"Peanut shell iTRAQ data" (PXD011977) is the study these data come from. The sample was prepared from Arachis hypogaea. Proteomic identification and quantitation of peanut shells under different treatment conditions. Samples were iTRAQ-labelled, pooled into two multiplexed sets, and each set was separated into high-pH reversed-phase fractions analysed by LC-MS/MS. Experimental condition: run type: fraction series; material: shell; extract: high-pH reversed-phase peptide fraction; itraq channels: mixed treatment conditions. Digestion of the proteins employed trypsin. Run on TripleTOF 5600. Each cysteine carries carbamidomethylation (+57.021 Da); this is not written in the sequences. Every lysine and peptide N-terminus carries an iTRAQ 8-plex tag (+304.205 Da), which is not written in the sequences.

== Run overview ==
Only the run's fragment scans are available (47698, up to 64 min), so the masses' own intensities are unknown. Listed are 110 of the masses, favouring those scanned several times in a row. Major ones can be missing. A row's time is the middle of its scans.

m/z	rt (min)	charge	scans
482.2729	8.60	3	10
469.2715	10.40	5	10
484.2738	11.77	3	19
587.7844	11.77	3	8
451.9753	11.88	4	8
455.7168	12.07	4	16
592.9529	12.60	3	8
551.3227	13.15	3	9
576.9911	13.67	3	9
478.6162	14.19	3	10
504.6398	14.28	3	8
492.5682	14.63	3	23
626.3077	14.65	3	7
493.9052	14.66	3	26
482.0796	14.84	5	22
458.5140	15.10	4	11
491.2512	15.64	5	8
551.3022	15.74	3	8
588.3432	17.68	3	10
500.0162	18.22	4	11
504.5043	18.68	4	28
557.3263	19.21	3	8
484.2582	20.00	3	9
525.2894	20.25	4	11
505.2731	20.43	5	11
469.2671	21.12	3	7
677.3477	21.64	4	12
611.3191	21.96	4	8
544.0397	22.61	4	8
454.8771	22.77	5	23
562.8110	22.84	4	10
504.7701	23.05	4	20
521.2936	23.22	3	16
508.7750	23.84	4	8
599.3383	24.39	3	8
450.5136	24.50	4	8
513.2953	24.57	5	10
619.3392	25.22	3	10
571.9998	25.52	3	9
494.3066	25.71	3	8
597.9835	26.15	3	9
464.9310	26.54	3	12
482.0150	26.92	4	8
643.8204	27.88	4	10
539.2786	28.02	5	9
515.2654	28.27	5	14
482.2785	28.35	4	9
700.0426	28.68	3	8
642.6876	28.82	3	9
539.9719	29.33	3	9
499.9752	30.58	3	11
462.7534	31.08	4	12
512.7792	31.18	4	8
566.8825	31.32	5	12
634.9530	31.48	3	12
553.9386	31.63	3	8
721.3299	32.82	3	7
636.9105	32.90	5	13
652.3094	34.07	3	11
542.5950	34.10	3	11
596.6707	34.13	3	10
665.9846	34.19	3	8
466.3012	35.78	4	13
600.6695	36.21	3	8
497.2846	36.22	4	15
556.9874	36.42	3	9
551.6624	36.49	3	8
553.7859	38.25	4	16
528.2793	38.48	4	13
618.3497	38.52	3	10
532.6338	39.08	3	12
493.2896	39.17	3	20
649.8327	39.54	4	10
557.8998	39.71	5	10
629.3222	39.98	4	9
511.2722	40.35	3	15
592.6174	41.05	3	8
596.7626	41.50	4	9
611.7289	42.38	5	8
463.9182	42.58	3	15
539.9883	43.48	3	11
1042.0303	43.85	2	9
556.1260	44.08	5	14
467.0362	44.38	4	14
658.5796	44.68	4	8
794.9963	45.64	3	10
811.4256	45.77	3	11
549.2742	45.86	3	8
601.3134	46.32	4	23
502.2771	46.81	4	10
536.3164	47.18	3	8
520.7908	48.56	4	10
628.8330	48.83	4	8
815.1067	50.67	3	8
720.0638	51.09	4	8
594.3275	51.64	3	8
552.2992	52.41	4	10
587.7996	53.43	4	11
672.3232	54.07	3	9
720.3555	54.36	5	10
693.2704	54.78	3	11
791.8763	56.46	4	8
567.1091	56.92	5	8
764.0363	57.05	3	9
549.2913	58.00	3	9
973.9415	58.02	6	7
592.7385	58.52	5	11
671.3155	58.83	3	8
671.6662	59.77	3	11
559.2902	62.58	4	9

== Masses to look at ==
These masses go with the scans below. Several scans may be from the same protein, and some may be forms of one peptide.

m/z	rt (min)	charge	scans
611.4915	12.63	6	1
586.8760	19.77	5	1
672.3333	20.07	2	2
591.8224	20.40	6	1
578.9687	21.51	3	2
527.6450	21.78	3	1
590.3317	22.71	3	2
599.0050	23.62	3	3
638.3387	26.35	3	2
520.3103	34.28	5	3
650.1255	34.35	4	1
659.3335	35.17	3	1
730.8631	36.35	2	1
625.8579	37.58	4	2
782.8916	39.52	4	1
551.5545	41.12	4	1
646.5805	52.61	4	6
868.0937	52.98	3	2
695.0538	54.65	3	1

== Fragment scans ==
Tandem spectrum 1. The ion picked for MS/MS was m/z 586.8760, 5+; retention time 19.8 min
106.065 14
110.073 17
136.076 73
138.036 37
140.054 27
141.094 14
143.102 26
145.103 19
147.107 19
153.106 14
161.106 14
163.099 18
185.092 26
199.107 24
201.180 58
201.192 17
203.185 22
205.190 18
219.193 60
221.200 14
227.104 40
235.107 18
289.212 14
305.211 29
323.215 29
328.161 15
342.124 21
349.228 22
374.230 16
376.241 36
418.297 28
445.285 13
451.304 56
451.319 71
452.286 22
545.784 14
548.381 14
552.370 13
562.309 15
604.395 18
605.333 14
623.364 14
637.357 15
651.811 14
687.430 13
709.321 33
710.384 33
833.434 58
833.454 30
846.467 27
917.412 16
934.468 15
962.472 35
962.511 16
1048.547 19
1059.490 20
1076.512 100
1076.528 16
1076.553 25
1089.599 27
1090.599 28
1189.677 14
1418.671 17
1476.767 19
Peak assignments: 305.211 (intact tag); 451.319 (y1); 623.364 (y3); 651.811 (b9 2+); 709.321 (b10 2+); 710.384 (y4); 833.434 (b5); 962.472 (b6); 1059.490 (b7-NH3); 1076.528 (b7)
Leading candidate: RGAEDENPEDFIDPETTSGDK
Probability correct: 0.90
Protein: Valine--tRNA ligase, mitochondrial (Ahy_B10g106075, A0A444X9R0)

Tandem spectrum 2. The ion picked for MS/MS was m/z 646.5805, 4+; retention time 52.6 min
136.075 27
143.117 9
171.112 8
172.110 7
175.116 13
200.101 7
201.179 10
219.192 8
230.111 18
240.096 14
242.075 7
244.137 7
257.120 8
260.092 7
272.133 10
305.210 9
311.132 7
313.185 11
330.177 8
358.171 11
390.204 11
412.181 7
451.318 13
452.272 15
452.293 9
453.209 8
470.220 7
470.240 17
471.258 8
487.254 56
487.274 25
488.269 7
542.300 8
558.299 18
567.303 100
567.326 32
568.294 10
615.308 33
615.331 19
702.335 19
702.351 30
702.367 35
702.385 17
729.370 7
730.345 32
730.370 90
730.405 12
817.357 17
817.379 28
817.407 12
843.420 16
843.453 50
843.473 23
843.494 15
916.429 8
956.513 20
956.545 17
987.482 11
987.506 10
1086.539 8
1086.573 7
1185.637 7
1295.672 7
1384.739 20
Peak assignments: 136.075 (Imm-Y); 143.117 (internal-VA-CO); 171.112 (internal-VA); 172.110 (internal-QA-CO); 175.116 (y1); 200.101 (internal-QA); 230.111 (internal-TQ); 244.137 (y4 2+); 257.120 (internal-QQ); 272.133 (y2-NH3); 305.210 (intact tag); 313.185 (internal-QAL); 358.171 (internal-TQQ); 390.204 (y3); 452.272 (b1); 470.240 (y4-NH3); 471.258 (internal-LTQQ); 487.254 (y4); 558.299 (y5); 567.303 (b2); 615.331 (y6); 702.351 (y7); 702.385 (a3); 730.370 (b3); 817.379 (y8); 843.453 (b4); 916.429 (y9); 956.545 (b5); 987.482 (y10); 1086.539 (y11); 1185.637 (b7); 1295.672 (b8-H2O); 1384.739 (b9)
Leading candidate: FDYILTQQALVAVDSGAPTNR
Probability correct: 0.99
Protein: a variant or close relative of Ketol-acid reductoisomerase, chloroplastic (Ahy_B02g057799, A0A445ADB6)

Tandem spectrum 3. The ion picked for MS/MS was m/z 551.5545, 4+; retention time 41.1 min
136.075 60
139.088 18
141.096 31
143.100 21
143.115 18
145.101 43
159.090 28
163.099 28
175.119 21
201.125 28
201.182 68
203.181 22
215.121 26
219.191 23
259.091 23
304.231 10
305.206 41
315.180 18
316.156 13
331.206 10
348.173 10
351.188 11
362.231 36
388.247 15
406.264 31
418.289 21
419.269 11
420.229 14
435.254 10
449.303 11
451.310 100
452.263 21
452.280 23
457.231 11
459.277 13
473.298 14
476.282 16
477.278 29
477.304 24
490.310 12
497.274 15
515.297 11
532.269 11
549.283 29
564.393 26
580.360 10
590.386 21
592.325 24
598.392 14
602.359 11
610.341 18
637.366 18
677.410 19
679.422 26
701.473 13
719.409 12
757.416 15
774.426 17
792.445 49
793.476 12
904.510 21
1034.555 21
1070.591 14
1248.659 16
Peak assignments: 136.075 (Imm-Y); 305.206 (intact tag); 331.206 (y3-H2O 2+); 388.247 (y4-NH3 2+); 406.264 (b1); 449.303 (a2); 451.310 (y1); 457.231 (internal-DIEV); 459.277 (b2-H2O); 477.304 (b2); 564.393 (y2); 590.386 (b3); 677.410 (b4); 679.422 (y3); 774.426 (b5-H2O); 792.445 (b5); 1034.555 (b7); 1070.591 (y6); 1248.659 (b9)
Leading candidate: TAISDIEVDYIDIK
Probability correct: 0.99
Protein: Valine--tRNA ligase, mitochondrial (Ahy_B10g106075, A0A444X9R0)

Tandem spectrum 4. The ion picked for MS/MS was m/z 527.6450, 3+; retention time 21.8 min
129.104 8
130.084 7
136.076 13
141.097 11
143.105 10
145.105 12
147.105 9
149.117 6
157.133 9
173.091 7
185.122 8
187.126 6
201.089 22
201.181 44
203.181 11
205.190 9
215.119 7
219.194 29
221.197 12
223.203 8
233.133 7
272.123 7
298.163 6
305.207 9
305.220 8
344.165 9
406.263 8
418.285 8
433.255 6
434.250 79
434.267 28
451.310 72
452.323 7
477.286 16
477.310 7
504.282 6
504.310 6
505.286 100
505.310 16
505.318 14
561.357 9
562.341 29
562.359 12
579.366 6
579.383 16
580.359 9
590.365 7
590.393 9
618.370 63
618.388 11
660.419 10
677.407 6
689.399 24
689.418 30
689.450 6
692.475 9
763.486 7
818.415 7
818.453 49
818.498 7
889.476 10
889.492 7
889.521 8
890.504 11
Peak assignments: 173.091 (internal-AE-CO); 201.089 (internal-AE); 272.123 (internal-AEA); 305.207 (intact tag); 406.263 (a1); 434.250 (b1); 451.310 (y1); 477.286 (a2); 505.286 (b2); 561.357 (y2-H2O); 562.359 (y2-NH3); 579.383 (y2); 590.393 (a3); 618.370 (b3); 689.418 (b4); 692.475 (y3); 763.486 (y4); 818.453 (b5); 889.492 (b6)
Leading candidate: EAIAEALQK
Probability correct: 0.99
Protein: Valine--tRNA ligase, mitochondrial (Ahy_B10g106075, A0A444X9R0)

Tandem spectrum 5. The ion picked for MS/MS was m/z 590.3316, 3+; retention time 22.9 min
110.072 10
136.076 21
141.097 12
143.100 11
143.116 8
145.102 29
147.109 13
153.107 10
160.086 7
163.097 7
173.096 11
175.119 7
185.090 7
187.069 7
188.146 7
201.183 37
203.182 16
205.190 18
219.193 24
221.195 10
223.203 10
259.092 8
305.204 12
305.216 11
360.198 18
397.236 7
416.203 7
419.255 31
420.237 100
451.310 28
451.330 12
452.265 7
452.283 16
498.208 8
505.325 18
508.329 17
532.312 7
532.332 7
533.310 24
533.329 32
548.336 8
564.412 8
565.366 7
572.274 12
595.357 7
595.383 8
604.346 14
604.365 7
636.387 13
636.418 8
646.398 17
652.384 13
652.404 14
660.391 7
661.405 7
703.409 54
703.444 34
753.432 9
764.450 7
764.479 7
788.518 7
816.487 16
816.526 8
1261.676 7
Peak assignments: 305.204 (intact tag); 420.237 (b1); 451.310 (y1); 505.325 (a2); 508.329 (y2); 533.329 (b2); 595.383 (y3); 646.398 (b3); 652.384 (y4); 703.444 (b4); 753.432 (y5); 788.518 (a5); 816.526 (b5); 1261.676 (b10)
Leading candidate: DLIGIAETGSGK
Probability correct: 0.99
Protein: RNA helicase (Ahy_A01g002163, A0A445EQ70)

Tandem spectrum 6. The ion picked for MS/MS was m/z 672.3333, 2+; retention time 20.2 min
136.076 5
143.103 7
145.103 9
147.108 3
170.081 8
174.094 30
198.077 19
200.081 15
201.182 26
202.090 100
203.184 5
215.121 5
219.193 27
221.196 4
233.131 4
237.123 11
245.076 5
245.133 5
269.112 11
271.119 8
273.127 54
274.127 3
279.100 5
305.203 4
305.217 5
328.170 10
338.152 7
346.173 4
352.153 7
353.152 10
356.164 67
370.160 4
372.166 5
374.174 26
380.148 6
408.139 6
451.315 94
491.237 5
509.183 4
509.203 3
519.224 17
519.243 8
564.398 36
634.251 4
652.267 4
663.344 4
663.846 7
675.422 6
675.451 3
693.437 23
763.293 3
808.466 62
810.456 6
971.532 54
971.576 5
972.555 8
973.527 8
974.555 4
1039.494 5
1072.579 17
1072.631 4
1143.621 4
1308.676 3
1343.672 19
Peak assignments: no assignments
Leading candidate: no reliable match

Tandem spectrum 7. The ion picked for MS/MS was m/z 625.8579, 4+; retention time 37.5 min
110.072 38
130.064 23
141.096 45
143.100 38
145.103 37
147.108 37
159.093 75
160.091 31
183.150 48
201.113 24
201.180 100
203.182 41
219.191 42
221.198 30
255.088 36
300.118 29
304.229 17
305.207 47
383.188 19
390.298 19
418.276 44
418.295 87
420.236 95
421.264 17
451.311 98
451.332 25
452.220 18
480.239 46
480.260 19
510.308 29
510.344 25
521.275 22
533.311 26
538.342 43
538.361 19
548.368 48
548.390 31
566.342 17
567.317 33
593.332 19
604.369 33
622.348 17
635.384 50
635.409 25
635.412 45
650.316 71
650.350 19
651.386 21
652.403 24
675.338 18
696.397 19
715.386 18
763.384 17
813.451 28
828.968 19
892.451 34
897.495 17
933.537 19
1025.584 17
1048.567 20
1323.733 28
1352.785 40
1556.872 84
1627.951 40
Peak assignments: 305.207 (intact tag); 420.236 (b1); 451.311 (y1); 533.311 (b2); 538.342 (y2); 566.342 (y8-NH3 2+); 604.369 (b3); 635.409 (y3); 933.537 (b15 2+); 1025.584 (b17 2+); 1352.785 (b10); 1556.872 (b12)
Leading candidate: DLAPALRPVDFGVPIPSK
Probability correct: 0.90
Protein: Translation initiation factor eIF2B subunit alpha (Ahy_B02g057836, A0A445AD25)

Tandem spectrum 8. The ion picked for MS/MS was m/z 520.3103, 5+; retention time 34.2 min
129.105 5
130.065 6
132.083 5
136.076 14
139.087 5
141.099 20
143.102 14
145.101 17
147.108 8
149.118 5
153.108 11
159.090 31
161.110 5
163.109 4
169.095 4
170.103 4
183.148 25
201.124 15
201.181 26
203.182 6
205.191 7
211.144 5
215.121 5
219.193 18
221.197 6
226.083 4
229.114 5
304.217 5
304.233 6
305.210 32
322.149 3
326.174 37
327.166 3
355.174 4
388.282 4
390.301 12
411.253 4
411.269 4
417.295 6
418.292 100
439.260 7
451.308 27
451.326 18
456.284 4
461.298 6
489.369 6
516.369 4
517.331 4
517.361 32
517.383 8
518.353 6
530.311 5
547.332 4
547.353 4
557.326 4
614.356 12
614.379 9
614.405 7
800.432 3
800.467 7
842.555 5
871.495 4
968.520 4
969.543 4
Peak assignments: 136.076 (Imm-Y); 159.090 (Imm-W); 305.210 (intact tag); 326.174 (internal-PID); 355.174 (internal-PAW); 390.301 (a1); 418.292 (b1); 439.260 (internal-PIDL); 451.326 (y1); 489.369 (a2); 517.361 (b2); 614.379 (y2); 614.405 (b3); 800.467 (y3); 842.555 (b5); 871.495 (y4); 968.520 (y5)
Leading candidate: LVPIDLQNKPAWYK
Probability correct: 0.99
Protein: glutathione transferase (Ahy_B06g082149, A0A444YMV2)

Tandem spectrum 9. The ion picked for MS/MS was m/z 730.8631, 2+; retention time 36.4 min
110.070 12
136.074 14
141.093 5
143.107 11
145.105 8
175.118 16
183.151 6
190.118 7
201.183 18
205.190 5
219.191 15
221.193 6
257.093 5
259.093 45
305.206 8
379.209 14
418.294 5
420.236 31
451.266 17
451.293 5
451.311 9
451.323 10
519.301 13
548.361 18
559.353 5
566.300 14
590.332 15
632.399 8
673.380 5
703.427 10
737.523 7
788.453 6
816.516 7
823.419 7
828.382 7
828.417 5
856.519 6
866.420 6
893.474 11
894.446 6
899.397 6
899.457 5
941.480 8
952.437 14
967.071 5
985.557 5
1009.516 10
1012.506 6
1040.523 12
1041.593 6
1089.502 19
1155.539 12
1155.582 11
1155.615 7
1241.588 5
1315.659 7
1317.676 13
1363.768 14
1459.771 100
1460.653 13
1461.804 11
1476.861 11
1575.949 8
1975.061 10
Peak assignments: no assignments
Leading candidate: no peptide assigned

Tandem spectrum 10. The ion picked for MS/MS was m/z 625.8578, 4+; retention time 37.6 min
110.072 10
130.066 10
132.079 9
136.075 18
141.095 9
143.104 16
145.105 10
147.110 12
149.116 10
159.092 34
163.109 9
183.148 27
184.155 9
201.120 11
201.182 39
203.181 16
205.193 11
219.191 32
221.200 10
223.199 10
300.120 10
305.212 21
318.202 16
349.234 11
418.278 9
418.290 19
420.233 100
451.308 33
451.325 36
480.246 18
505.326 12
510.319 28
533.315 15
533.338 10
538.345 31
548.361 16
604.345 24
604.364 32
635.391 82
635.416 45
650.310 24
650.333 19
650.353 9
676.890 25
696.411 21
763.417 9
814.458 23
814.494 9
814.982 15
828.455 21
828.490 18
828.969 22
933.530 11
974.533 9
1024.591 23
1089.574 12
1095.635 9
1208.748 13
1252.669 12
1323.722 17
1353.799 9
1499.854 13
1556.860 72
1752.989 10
Same precursor as scan 7 and at about the same time. The peaks in common include that scan's b1, b2, b3, b12, b15 2+ and y2.
Peak assignments: 305.212 (intact tag); 318.202 (y3 2+); 420.233 (b1); 451.325 (y1); 505.326 (a2); 533.315 (b2); 538.345 (y2); 604.364 (b3); 635.391 (y3); 676.890 (b10 2+); 828.490 (b13 2+); 933.530 (b15 2+); 1024.591 (b7-NH3); 1499.854 (b11); 1556.860 (b12); 1752.989 (b14)
Leading candidate: DLAPALRPVDFGVPIPSK
Probability correct: 0.99
Protein: Translation initiation factor eIF2B subunit alpha (Ahy_B02g057836, A0A445AD25)

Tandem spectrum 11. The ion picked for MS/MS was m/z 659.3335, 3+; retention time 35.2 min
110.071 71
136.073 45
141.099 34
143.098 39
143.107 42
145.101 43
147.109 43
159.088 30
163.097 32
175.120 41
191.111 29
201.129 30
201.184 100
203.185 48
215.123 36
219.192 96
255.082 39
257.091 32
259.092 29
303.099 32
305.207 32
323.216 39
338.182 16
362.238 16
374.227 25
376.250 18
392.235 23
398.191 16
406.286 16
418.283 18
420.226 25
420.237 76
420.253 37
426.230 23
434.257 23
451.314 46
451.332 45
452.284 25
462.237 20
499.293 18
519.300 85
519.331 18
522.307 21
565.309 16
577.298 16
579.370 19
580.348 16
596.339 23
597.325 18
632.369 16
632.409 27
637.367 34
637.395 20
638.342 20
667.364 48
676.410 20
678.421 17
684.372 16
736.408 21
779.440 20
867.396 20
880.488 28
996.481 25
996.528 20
Peak assignments: 175.120 (y1); 305.207 (intact tag); 338.182 (y2); 392.235 (a1); 420.226 (y3-NH3); 420.237 (b1); 519.300 (b2); 632.409 (b3); 637.367 (y5); 736.408 (y6); 779.440 (b4); 880.488 (y8)
Leading candidate: DVIFSDN[+0.9840]GSVTVVYR
Probability correct: 0.85
Lower-ranked matches: DVIFSDNGSVTVVYR via the M+1 peak (confidence 0.10)
The 1 Da shift has two readings: isotope or deamidation.
Protein: DNA repair RAD52-like protein (Ahy_A10g051144, A0A445BBP4)

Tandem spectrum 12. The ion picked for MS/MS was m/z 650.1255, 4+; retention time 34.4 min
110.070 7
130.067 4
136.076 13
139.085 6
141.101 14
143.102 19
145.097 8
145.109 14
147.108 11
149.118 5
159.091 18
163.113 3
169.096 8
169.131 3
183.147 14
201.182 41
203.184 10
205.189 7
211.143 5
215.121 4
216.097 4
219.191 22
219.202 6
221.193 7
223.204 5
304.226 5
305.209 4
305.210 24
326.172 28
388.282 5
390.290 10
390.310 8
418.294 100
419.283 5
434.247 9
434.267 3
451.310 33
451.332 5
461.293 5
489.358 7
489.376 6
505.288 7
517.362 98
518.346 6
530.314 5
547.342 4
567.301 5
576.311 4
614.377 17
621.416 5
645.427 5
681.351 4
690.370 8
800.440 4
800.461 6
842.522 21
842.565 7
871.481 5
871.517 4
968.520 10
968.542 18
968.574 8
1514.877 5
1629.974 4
The same neutral mass as scan 8, in a different charge state and at about the same time. Recurring here: scan 8's b1, b2, y2, y3, y4 and y5.
Peak assignments: 136.076 (Imm-Y); 141.101 (internal-PA-CO); 159.091 (Imm-W); 169.096 (internal-PA); 183.147 (internal-PI-CO); 211.143 (internal-PI); 305.210 (intact tag); 326.172 (internal-PID); 418.294 (b1); 451.310 (y1); 489.376 (a2); 517.362 (b2); 547.342 (internal-NK); 567.301 (internal-PIDLQ); 614.377 (y2); 681.351 (internal-PIDLQN); 800.461 (y3); 842.522 (b5); 871.481 (y4); 968.542 (y5); 1514.877 (y7); 1629.974 (b9)
Leading candidate: LVPIDLQNKPAWYK
Probability correct: 0.99
Protein: glutathione transferase (Ahy_B06g082149, A0A444YMV2)

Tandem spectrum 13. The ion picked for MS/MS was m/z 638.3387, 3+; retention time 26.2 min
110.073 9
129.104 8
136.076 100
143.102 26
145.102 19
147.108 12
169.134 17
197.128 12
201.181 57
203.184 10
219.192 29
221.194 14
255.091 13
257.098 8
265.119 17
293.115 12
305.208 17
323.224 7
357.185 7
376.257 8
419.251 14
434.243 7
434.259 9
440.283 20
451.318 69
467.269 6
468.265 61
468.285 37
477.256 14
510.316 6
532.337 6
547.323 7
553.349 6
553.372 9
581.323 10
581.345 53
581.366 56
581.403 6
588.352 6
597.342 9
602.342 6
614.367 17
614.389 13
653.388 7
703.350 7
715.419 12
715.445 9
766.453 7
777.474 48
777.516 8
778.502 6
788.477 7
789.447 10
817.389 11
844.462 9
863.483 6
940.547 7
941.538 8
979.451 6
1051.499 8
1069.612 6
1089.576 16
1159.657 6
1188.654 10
Peak assignments: 136.076 (Imm-Y); 305.208 (intact tag); 440.283 (a1); 451.318 (y1); 468.285 (b1); 553.372 (a2); 581.366 (b2); 597.342 (y2-NH3); 614.389 (y2); 715.419 (y3); 777.474 (b4); 844.462 (y4); 940.547 (b5); 941.538 (b5 13C); 1069.612 (b6)
Leading candidate: YLPVYEETYK
Probability correct: 0.99
Protein: TOM1-like protein (Ahy_B05g078716, A0A444Z7S9)

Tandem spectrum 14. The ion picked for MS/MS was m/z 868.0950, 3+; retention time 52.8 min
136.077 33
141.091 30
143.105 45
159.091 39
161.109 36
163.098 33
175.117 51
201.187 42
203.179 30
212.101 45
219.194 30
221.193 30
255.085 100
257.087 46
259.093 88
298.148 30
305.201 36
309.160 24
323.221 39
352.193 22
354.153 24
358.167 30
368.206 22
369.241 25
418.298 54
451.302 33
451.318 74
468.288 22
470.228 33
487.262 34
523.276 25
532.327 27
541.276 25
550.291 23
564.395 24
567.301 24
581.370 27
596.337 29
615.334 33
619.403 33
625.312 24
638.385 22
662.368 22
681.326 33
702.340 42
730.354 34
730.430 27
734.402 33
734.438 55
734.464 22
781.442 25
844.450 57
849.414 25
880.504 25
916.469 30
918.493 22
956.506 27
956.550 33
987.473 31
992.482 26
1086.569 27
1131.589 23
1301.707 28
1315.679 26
Peak assignments: no assignments
Leading candidate: unknown

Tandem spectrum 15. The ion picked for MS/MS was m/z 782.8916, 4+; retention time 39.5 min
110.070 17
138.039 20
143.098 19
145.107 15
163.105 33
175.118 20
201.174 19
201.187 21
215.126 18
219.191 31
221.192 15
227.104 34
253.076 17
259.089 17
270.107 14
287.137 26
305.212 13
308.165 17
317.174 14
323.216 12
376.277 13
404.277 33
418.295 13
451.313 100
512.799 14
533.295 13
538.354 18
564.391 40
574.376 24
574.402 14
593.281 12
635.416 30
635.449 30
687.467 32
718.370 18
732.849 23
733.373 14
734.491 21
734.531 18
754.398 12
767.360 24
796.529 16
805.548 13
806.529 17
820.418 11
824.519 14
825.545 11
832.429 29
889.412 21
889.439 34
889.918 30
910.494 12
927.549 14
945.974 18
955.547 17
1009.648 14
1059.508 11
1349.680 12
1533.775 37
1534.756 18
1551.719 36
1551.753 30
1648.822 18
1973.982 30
Peak assignments: no assignments
Leading candidate: unidentified

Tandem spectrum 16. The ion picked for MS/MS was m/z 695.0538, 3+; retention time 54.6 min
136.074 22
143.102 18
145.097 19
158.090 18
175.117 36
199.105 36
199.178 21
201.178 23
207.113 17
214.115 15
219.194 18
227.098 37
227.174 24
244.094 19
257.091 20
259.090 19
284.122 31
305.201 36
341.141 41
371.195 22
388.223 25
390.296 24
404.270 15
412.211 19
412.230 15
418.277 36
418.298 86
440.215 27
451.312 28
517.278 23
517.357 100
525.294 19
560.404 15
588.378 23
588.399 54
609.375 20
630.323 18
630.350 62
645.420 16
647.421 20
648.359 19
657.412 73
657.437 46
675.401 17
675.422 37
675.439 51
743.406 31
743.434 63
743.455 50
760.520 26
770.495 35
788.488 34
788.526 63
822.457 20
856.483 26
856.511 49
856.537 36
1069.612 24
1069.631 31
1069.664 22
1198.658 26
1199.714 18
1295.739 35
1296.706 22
Peak assignments: no assignments
Leading candidate: no peptide assigned

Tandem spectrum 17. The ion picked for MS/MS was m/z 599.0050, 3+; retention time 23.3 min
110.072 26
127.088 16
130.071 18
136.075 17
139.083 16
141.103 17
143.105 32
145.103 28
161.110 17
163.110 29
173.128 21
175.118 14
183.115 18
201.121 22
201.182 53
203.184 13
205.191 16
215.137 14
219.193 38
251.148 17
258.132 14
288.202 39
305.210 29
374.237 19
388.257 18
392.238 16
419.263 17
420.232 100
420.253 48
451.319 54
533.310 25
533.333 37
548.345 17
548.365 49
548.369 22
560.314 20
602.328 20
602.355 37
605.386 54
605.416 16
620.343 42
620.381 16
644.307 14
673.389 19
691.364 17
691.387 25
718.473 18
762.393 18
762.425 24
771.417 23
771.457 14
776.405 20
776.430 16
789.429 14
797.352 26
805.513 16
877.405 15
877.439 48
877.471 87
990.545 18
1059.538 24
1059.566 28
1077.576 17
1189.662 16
Peak assignments: 305.210 (intact tag); 392.238 (a1); 420.232 (b1); 451.319 (y1); 533.333 (b2); 548.369 (y2); 602.355 (b3-H2O); 605.386 (y3); 620.343 (b3); 673.389 (b4-H2O); 691.387 (b4); 718.473 (y4); 762.425 (b5); 805.513 (y5); 877.471 (b6); 990.545 (b7); 1059.566 (b8-H2O); 1077.576 (b8)
Leading candidate: DISAADLSIGPK
Probability correct: 0.50
Lower-ranked matches: DISAADLSLGPK (confidence 0.50)
These differ only by I and L, which have the same mass.
Protein: GST N-terminal domain-containing protein (Ahy_A03g011327, A0A445DQE6)

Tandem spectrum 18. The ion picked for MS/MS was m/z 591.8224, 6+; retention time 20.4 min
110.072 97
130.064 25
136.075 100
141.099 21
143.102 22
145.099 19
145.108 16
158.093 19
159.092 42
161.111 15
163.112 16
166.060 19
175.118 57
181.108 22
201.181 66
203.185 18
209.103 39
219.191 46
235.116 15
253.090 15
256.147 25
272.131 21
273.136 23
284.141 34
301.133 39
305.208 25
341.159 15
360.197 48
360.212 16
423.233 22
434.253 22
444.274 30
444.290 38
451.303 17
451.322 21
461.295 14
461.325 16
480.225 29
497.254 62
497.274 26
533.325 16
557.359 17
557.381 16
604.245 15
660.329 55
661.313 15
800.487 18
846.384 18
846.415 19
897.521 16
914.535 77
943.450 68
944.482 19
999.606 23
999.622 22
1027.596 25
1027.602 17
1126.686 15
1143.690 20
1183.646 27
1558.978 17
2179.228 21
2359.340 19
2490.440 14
Peak assignments: 110.072 (Imm-H); 136.075 (Imm-Y); 158.093 (y1-NH3); 159.092 (Imm-W); 175.118 (y1); 181.108 (internal-HA-CO); 209.103 (internal-HA); 235.116 (internal-PH); 253.090 (internal-HD); 256.147 (internal-PW-CO); 272.131 (y2-NH3); 273.136 (internal-YH-CO); 284.141 (internal-PW); 301.133 (internal-YH); 305.208 (intact tag); 360.197 (y3); 480.225 (y4-NH3); 497.254 (y4); 557.381 (b2-NH3); 660.329 (y5); 800.487 (b4); 846.415 (y6); 897.521 (b5-NH3); 914.535 (b5); 943.450 (y7); 999.622 (a6); 1027.602 (b6); 1126.686 (b7); 1558.978 (b8); 2179.228 (b13); 2359.340 (b15-H2O); 2490.440 (b16)
Leading candidate: RIPENIVKPHDRDPTLIPWYHANR
Probability correct: 0.99
Protein: DNA repair RAD52-like protein (Ahy_A10g051144, A0A445BBP4)

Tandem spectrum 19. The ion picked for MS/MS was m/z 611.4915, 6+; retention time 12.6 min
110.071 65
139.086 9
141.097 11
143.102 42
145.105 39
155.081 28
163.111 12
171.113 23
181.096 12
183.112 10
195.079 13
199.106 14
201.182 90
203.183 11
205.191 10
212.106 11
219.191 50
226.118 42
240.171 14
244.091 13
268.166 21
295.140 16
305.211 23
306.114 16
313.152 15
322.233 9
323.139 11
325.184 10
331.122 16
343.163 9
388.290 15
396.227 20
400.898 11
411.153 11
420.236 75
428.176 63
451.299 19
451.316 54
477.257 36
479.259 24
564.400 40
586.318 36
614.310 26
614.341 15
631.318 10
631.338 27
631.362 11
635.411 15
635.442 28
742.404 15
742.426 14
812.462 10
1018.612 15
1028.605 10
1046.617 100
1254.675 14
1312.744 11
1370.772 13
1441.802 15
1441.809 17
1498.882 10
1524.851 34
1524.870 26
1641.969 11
Peak assignments: 110.071 (Imm-H); 268.166 (internal-PGL); 295.140 (internal-PTN-H2O); 305.211 (intact tag); 313.152 (internal-PTN); 323.139 (internal-ANH); 325.184 (internal-PQV); 331.122 (internal-TND); 343.163 (internal-VQD); 396.227 (internal-PGLQ); 400.898 (b6 3+); 420.236 (b1); 428.176 (internal-PTND); 451.316 (y1); 477.257 (b2); 564.400 (y2); 586.318 (a3); 614.310 (b3); 635.442 (y3); 812.462 (b10-H2O 2+); 1018.612 (a4); 1028.605 (y7); 1046.617 (b4); 1254.675 (y9-NH3); 1370.772 (y10); 1441.809 (b8); 1524.870 (b9-H2O); 1641.969 (b10)
Leading candidate: DGHKPGLQTVPTNDPQVQDAANHAIK
Probability correct: 0.99
Protein: Cysteine proteinase inhibitor (Ahy_A08g040602, A0A445C0E0)

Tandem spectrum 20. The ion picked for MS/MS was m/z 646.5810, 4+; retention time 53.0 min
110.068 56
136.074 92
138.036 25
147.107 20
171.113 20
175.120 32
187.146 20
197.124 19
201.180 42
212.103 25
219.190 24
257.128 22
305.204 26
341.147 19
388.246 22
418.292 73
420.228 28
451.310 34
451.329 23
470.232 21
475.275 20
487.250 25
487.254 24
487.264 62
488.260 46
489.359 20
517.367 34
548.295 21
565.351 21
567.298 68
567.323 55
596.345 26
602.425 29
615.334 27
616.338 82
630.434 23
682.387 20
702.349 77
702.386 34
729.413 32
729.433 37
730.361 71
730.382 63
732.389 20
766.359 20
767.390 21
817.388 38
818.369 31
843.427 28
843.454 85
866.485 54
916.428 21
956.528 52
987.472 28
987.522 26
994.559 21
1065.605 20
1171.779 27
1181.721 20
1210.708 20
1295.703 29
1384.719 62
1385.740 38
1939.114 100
The same precursor as scan 2 and at about the same time. Recurring here: that scan's b9, y1, y4, y6, y7, y8, y9 and y10.
Peak assignments: 136.074 (Imm-Y); 175.120 (y1); 305.204 (intact tag); 470.232 (y4-NH3); 487.264 (y4); 567.298 (b2); 615.334 (y6); 702.349 (y7); 702.386 (a3); 730.361 (b3); 817.388 (y8); 843.454 (b4); 916.428 (y9); 956.528 (b5); 987.472 (y10); 1295.703 (b8-H2O); 1384.719 (b9); 1385.740 (b9 13C)
Leading candidate: FDYILTQQALVAVDSGAPTNR
Probability correct: 0.99
Protein: a variant or close relative of Ketol-acid reductoisomerase, chloroplastic (Ahy_B02g057799, A0A445ADB6)

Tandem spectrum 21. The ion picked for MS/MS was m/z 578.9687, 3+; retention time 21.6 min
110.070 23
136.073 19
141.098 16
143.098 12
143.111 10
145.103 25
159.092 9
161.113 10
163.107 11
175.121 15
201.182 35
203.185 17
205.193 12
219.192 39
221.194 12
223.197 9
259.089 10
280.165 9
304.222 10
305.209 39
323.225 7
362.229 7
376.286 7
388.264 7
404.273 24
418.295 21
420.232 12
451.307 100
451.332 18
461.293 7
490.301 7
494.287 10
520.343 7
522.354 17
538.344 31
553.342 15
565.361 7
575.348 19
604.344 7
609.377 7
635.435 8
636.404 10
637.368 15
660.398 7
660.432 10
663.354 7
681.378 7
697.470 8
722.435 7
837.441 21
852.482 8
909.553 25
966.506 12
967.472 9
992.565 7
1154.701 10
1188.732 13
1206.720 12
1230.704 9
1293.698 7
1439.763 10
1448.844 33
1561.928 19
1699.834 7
Peak assignments: 305.209 (intact tag); 376.286 (a1); 404.273 (b1); 451.307 (y1); 461.293 (b2); 565.361 (y2); 575.348 (b3); 636.404 (y3); 722.435 (b4); 837.441 (b5); 966.506 (b6-H2O); 967.472 (b6-NH3)
Leading candidate: VGNFDFDANK
Probability correct: 0.98
Protein: DUF1499 family protein (Ahy_A02g005335, A0A445E6F5)

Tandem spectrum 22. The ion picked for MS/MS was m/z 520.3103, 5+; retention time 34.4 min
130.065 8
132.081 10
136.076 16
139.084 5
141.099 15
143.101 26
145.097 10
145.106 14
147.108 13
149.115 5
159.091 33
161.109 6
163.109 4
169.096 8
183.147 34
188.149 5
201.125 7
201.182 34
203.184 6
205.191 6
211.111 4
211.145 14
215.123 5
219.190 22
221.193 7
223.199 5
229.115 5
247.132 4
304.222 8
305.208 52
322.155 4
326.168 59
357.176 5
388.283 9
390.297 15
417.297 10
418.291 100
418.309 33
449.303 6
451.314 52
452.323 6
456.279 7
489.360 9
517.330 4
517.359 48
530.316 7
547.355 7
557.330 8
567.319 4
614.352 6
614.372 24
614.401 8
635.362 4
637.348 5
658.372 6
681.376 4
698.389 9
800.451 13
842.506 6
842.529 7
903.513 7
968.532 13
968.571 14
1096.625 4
Same precursor as scan 8 and at about the same time. The peaks in common include that scan's b1, b2, b3, y2, y3 and y5.
Peak assignments: 136.076 (Imm-Y); 159.091 (Imm-W); 305.208 (intact tag); 326.168 (internal-PID); 357.176 (internal-DLQ); 390.297 (a1); 418.291 (b1); 451.314 (y1); 452.323 (y1 13C); 489.360 (a2); 517.359 (b2); 614.372 (y2); 614.401 (b3); 800.451 (y3); 842.529 (b5); 968.532 (y5)
Leading candidate: LVPIDLQNKPAWYK
Probability correct: 0.99
Protein: glutathione transferase (Ahy_B06g082149, A0A444YMV2)

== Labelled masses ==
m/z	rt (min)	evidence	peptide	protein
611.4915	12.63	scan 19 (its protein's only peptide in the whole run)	DGHKPGLQTVPTNDPQVQDAANHAIK	Cysteine proteinase inhibitor (A0A445C0E0) (rests on one peptide)
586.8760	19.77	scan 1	RGAEDENPEDFIDPETTSGDK	Valine--tRNA ligase, mitochondrial (A0A444X9R0)
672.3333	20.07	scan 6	not assigned	-
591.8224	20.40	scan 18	RIPENIVKPHDRDPTLIPWYHANR	DNA repair RAD52-like protein (A0A445BBP4)
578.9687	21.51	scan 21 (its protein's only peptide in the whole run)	VGNFDFDANK	DUF1499 family protein (A0A445E6F5) (rests on one peptide)
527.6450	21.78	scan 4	EAIAEALQK	Valine--tRNA ligase, mitochondrial (A0A444X9R0)
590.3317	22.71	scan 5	DLIGIAETGSGK	RNA helicase (A0A445EQ70)
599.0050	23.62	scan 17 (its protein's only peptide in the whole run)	DISAADLSIGPK (I or L uncertain)	GST N-terminal domain-containing protein (A0A445DQE6) (rests on one peptide)
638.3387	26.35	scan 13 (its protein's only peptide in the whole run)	YLPVYEETYK	TOM1-like protein (A0A444Z7S9) (rests on one peptide)
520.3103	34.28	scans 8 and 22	LVPIDLQNKPAWYK	glutathione transferase (A0A444YMV2)
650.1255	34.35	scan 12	LVPIDLQNKPAWYK	glutathione transferase (A0A444YMV2)
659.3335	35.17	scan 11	DVIFSDN[+0.9840]GSVTVVYR	DNA repair RAD52-like protein (A0A445BBP4)
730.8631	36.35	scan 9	not assigned	-
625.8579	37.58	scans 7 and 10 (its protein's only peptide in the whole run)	DLAPALRPVDFGVPIPSK	Translation initiation factor eIF2B subunit alpha (A0A445AD25) (rests on one peptide)
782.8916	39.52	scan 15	not assigned	-
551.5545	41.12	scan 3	TAISDIEVDYIDIK	Valine--tRNA ligase, mitochondrial (A0A444X9R0)
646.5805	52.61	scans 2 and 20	FDYILTQQALVAVDSGAPTNR	a variant or close relative of Ketol-acid reductoisomerase, chloroplastic (A0A445ADB6)
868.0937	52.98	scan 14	not assigned	-
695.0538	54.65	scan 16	not assigned	-

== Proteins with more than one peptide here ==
- Scans 1, 3 and 4: 3 peptides of Valine--tRNA ligase, mitochondrial (Ahy_B10g106075, A0A444X9R0). These scans cover residues 62-82, 269-282 and 424-432 of its 1047 residues.
- Scans 11 and 18: 2 peptides of DNA repair RAD52-like protein (Ahy_A10g051144, A0A445BBP4). These scans cover residues 117-140 and 155-169 of its 228 residues.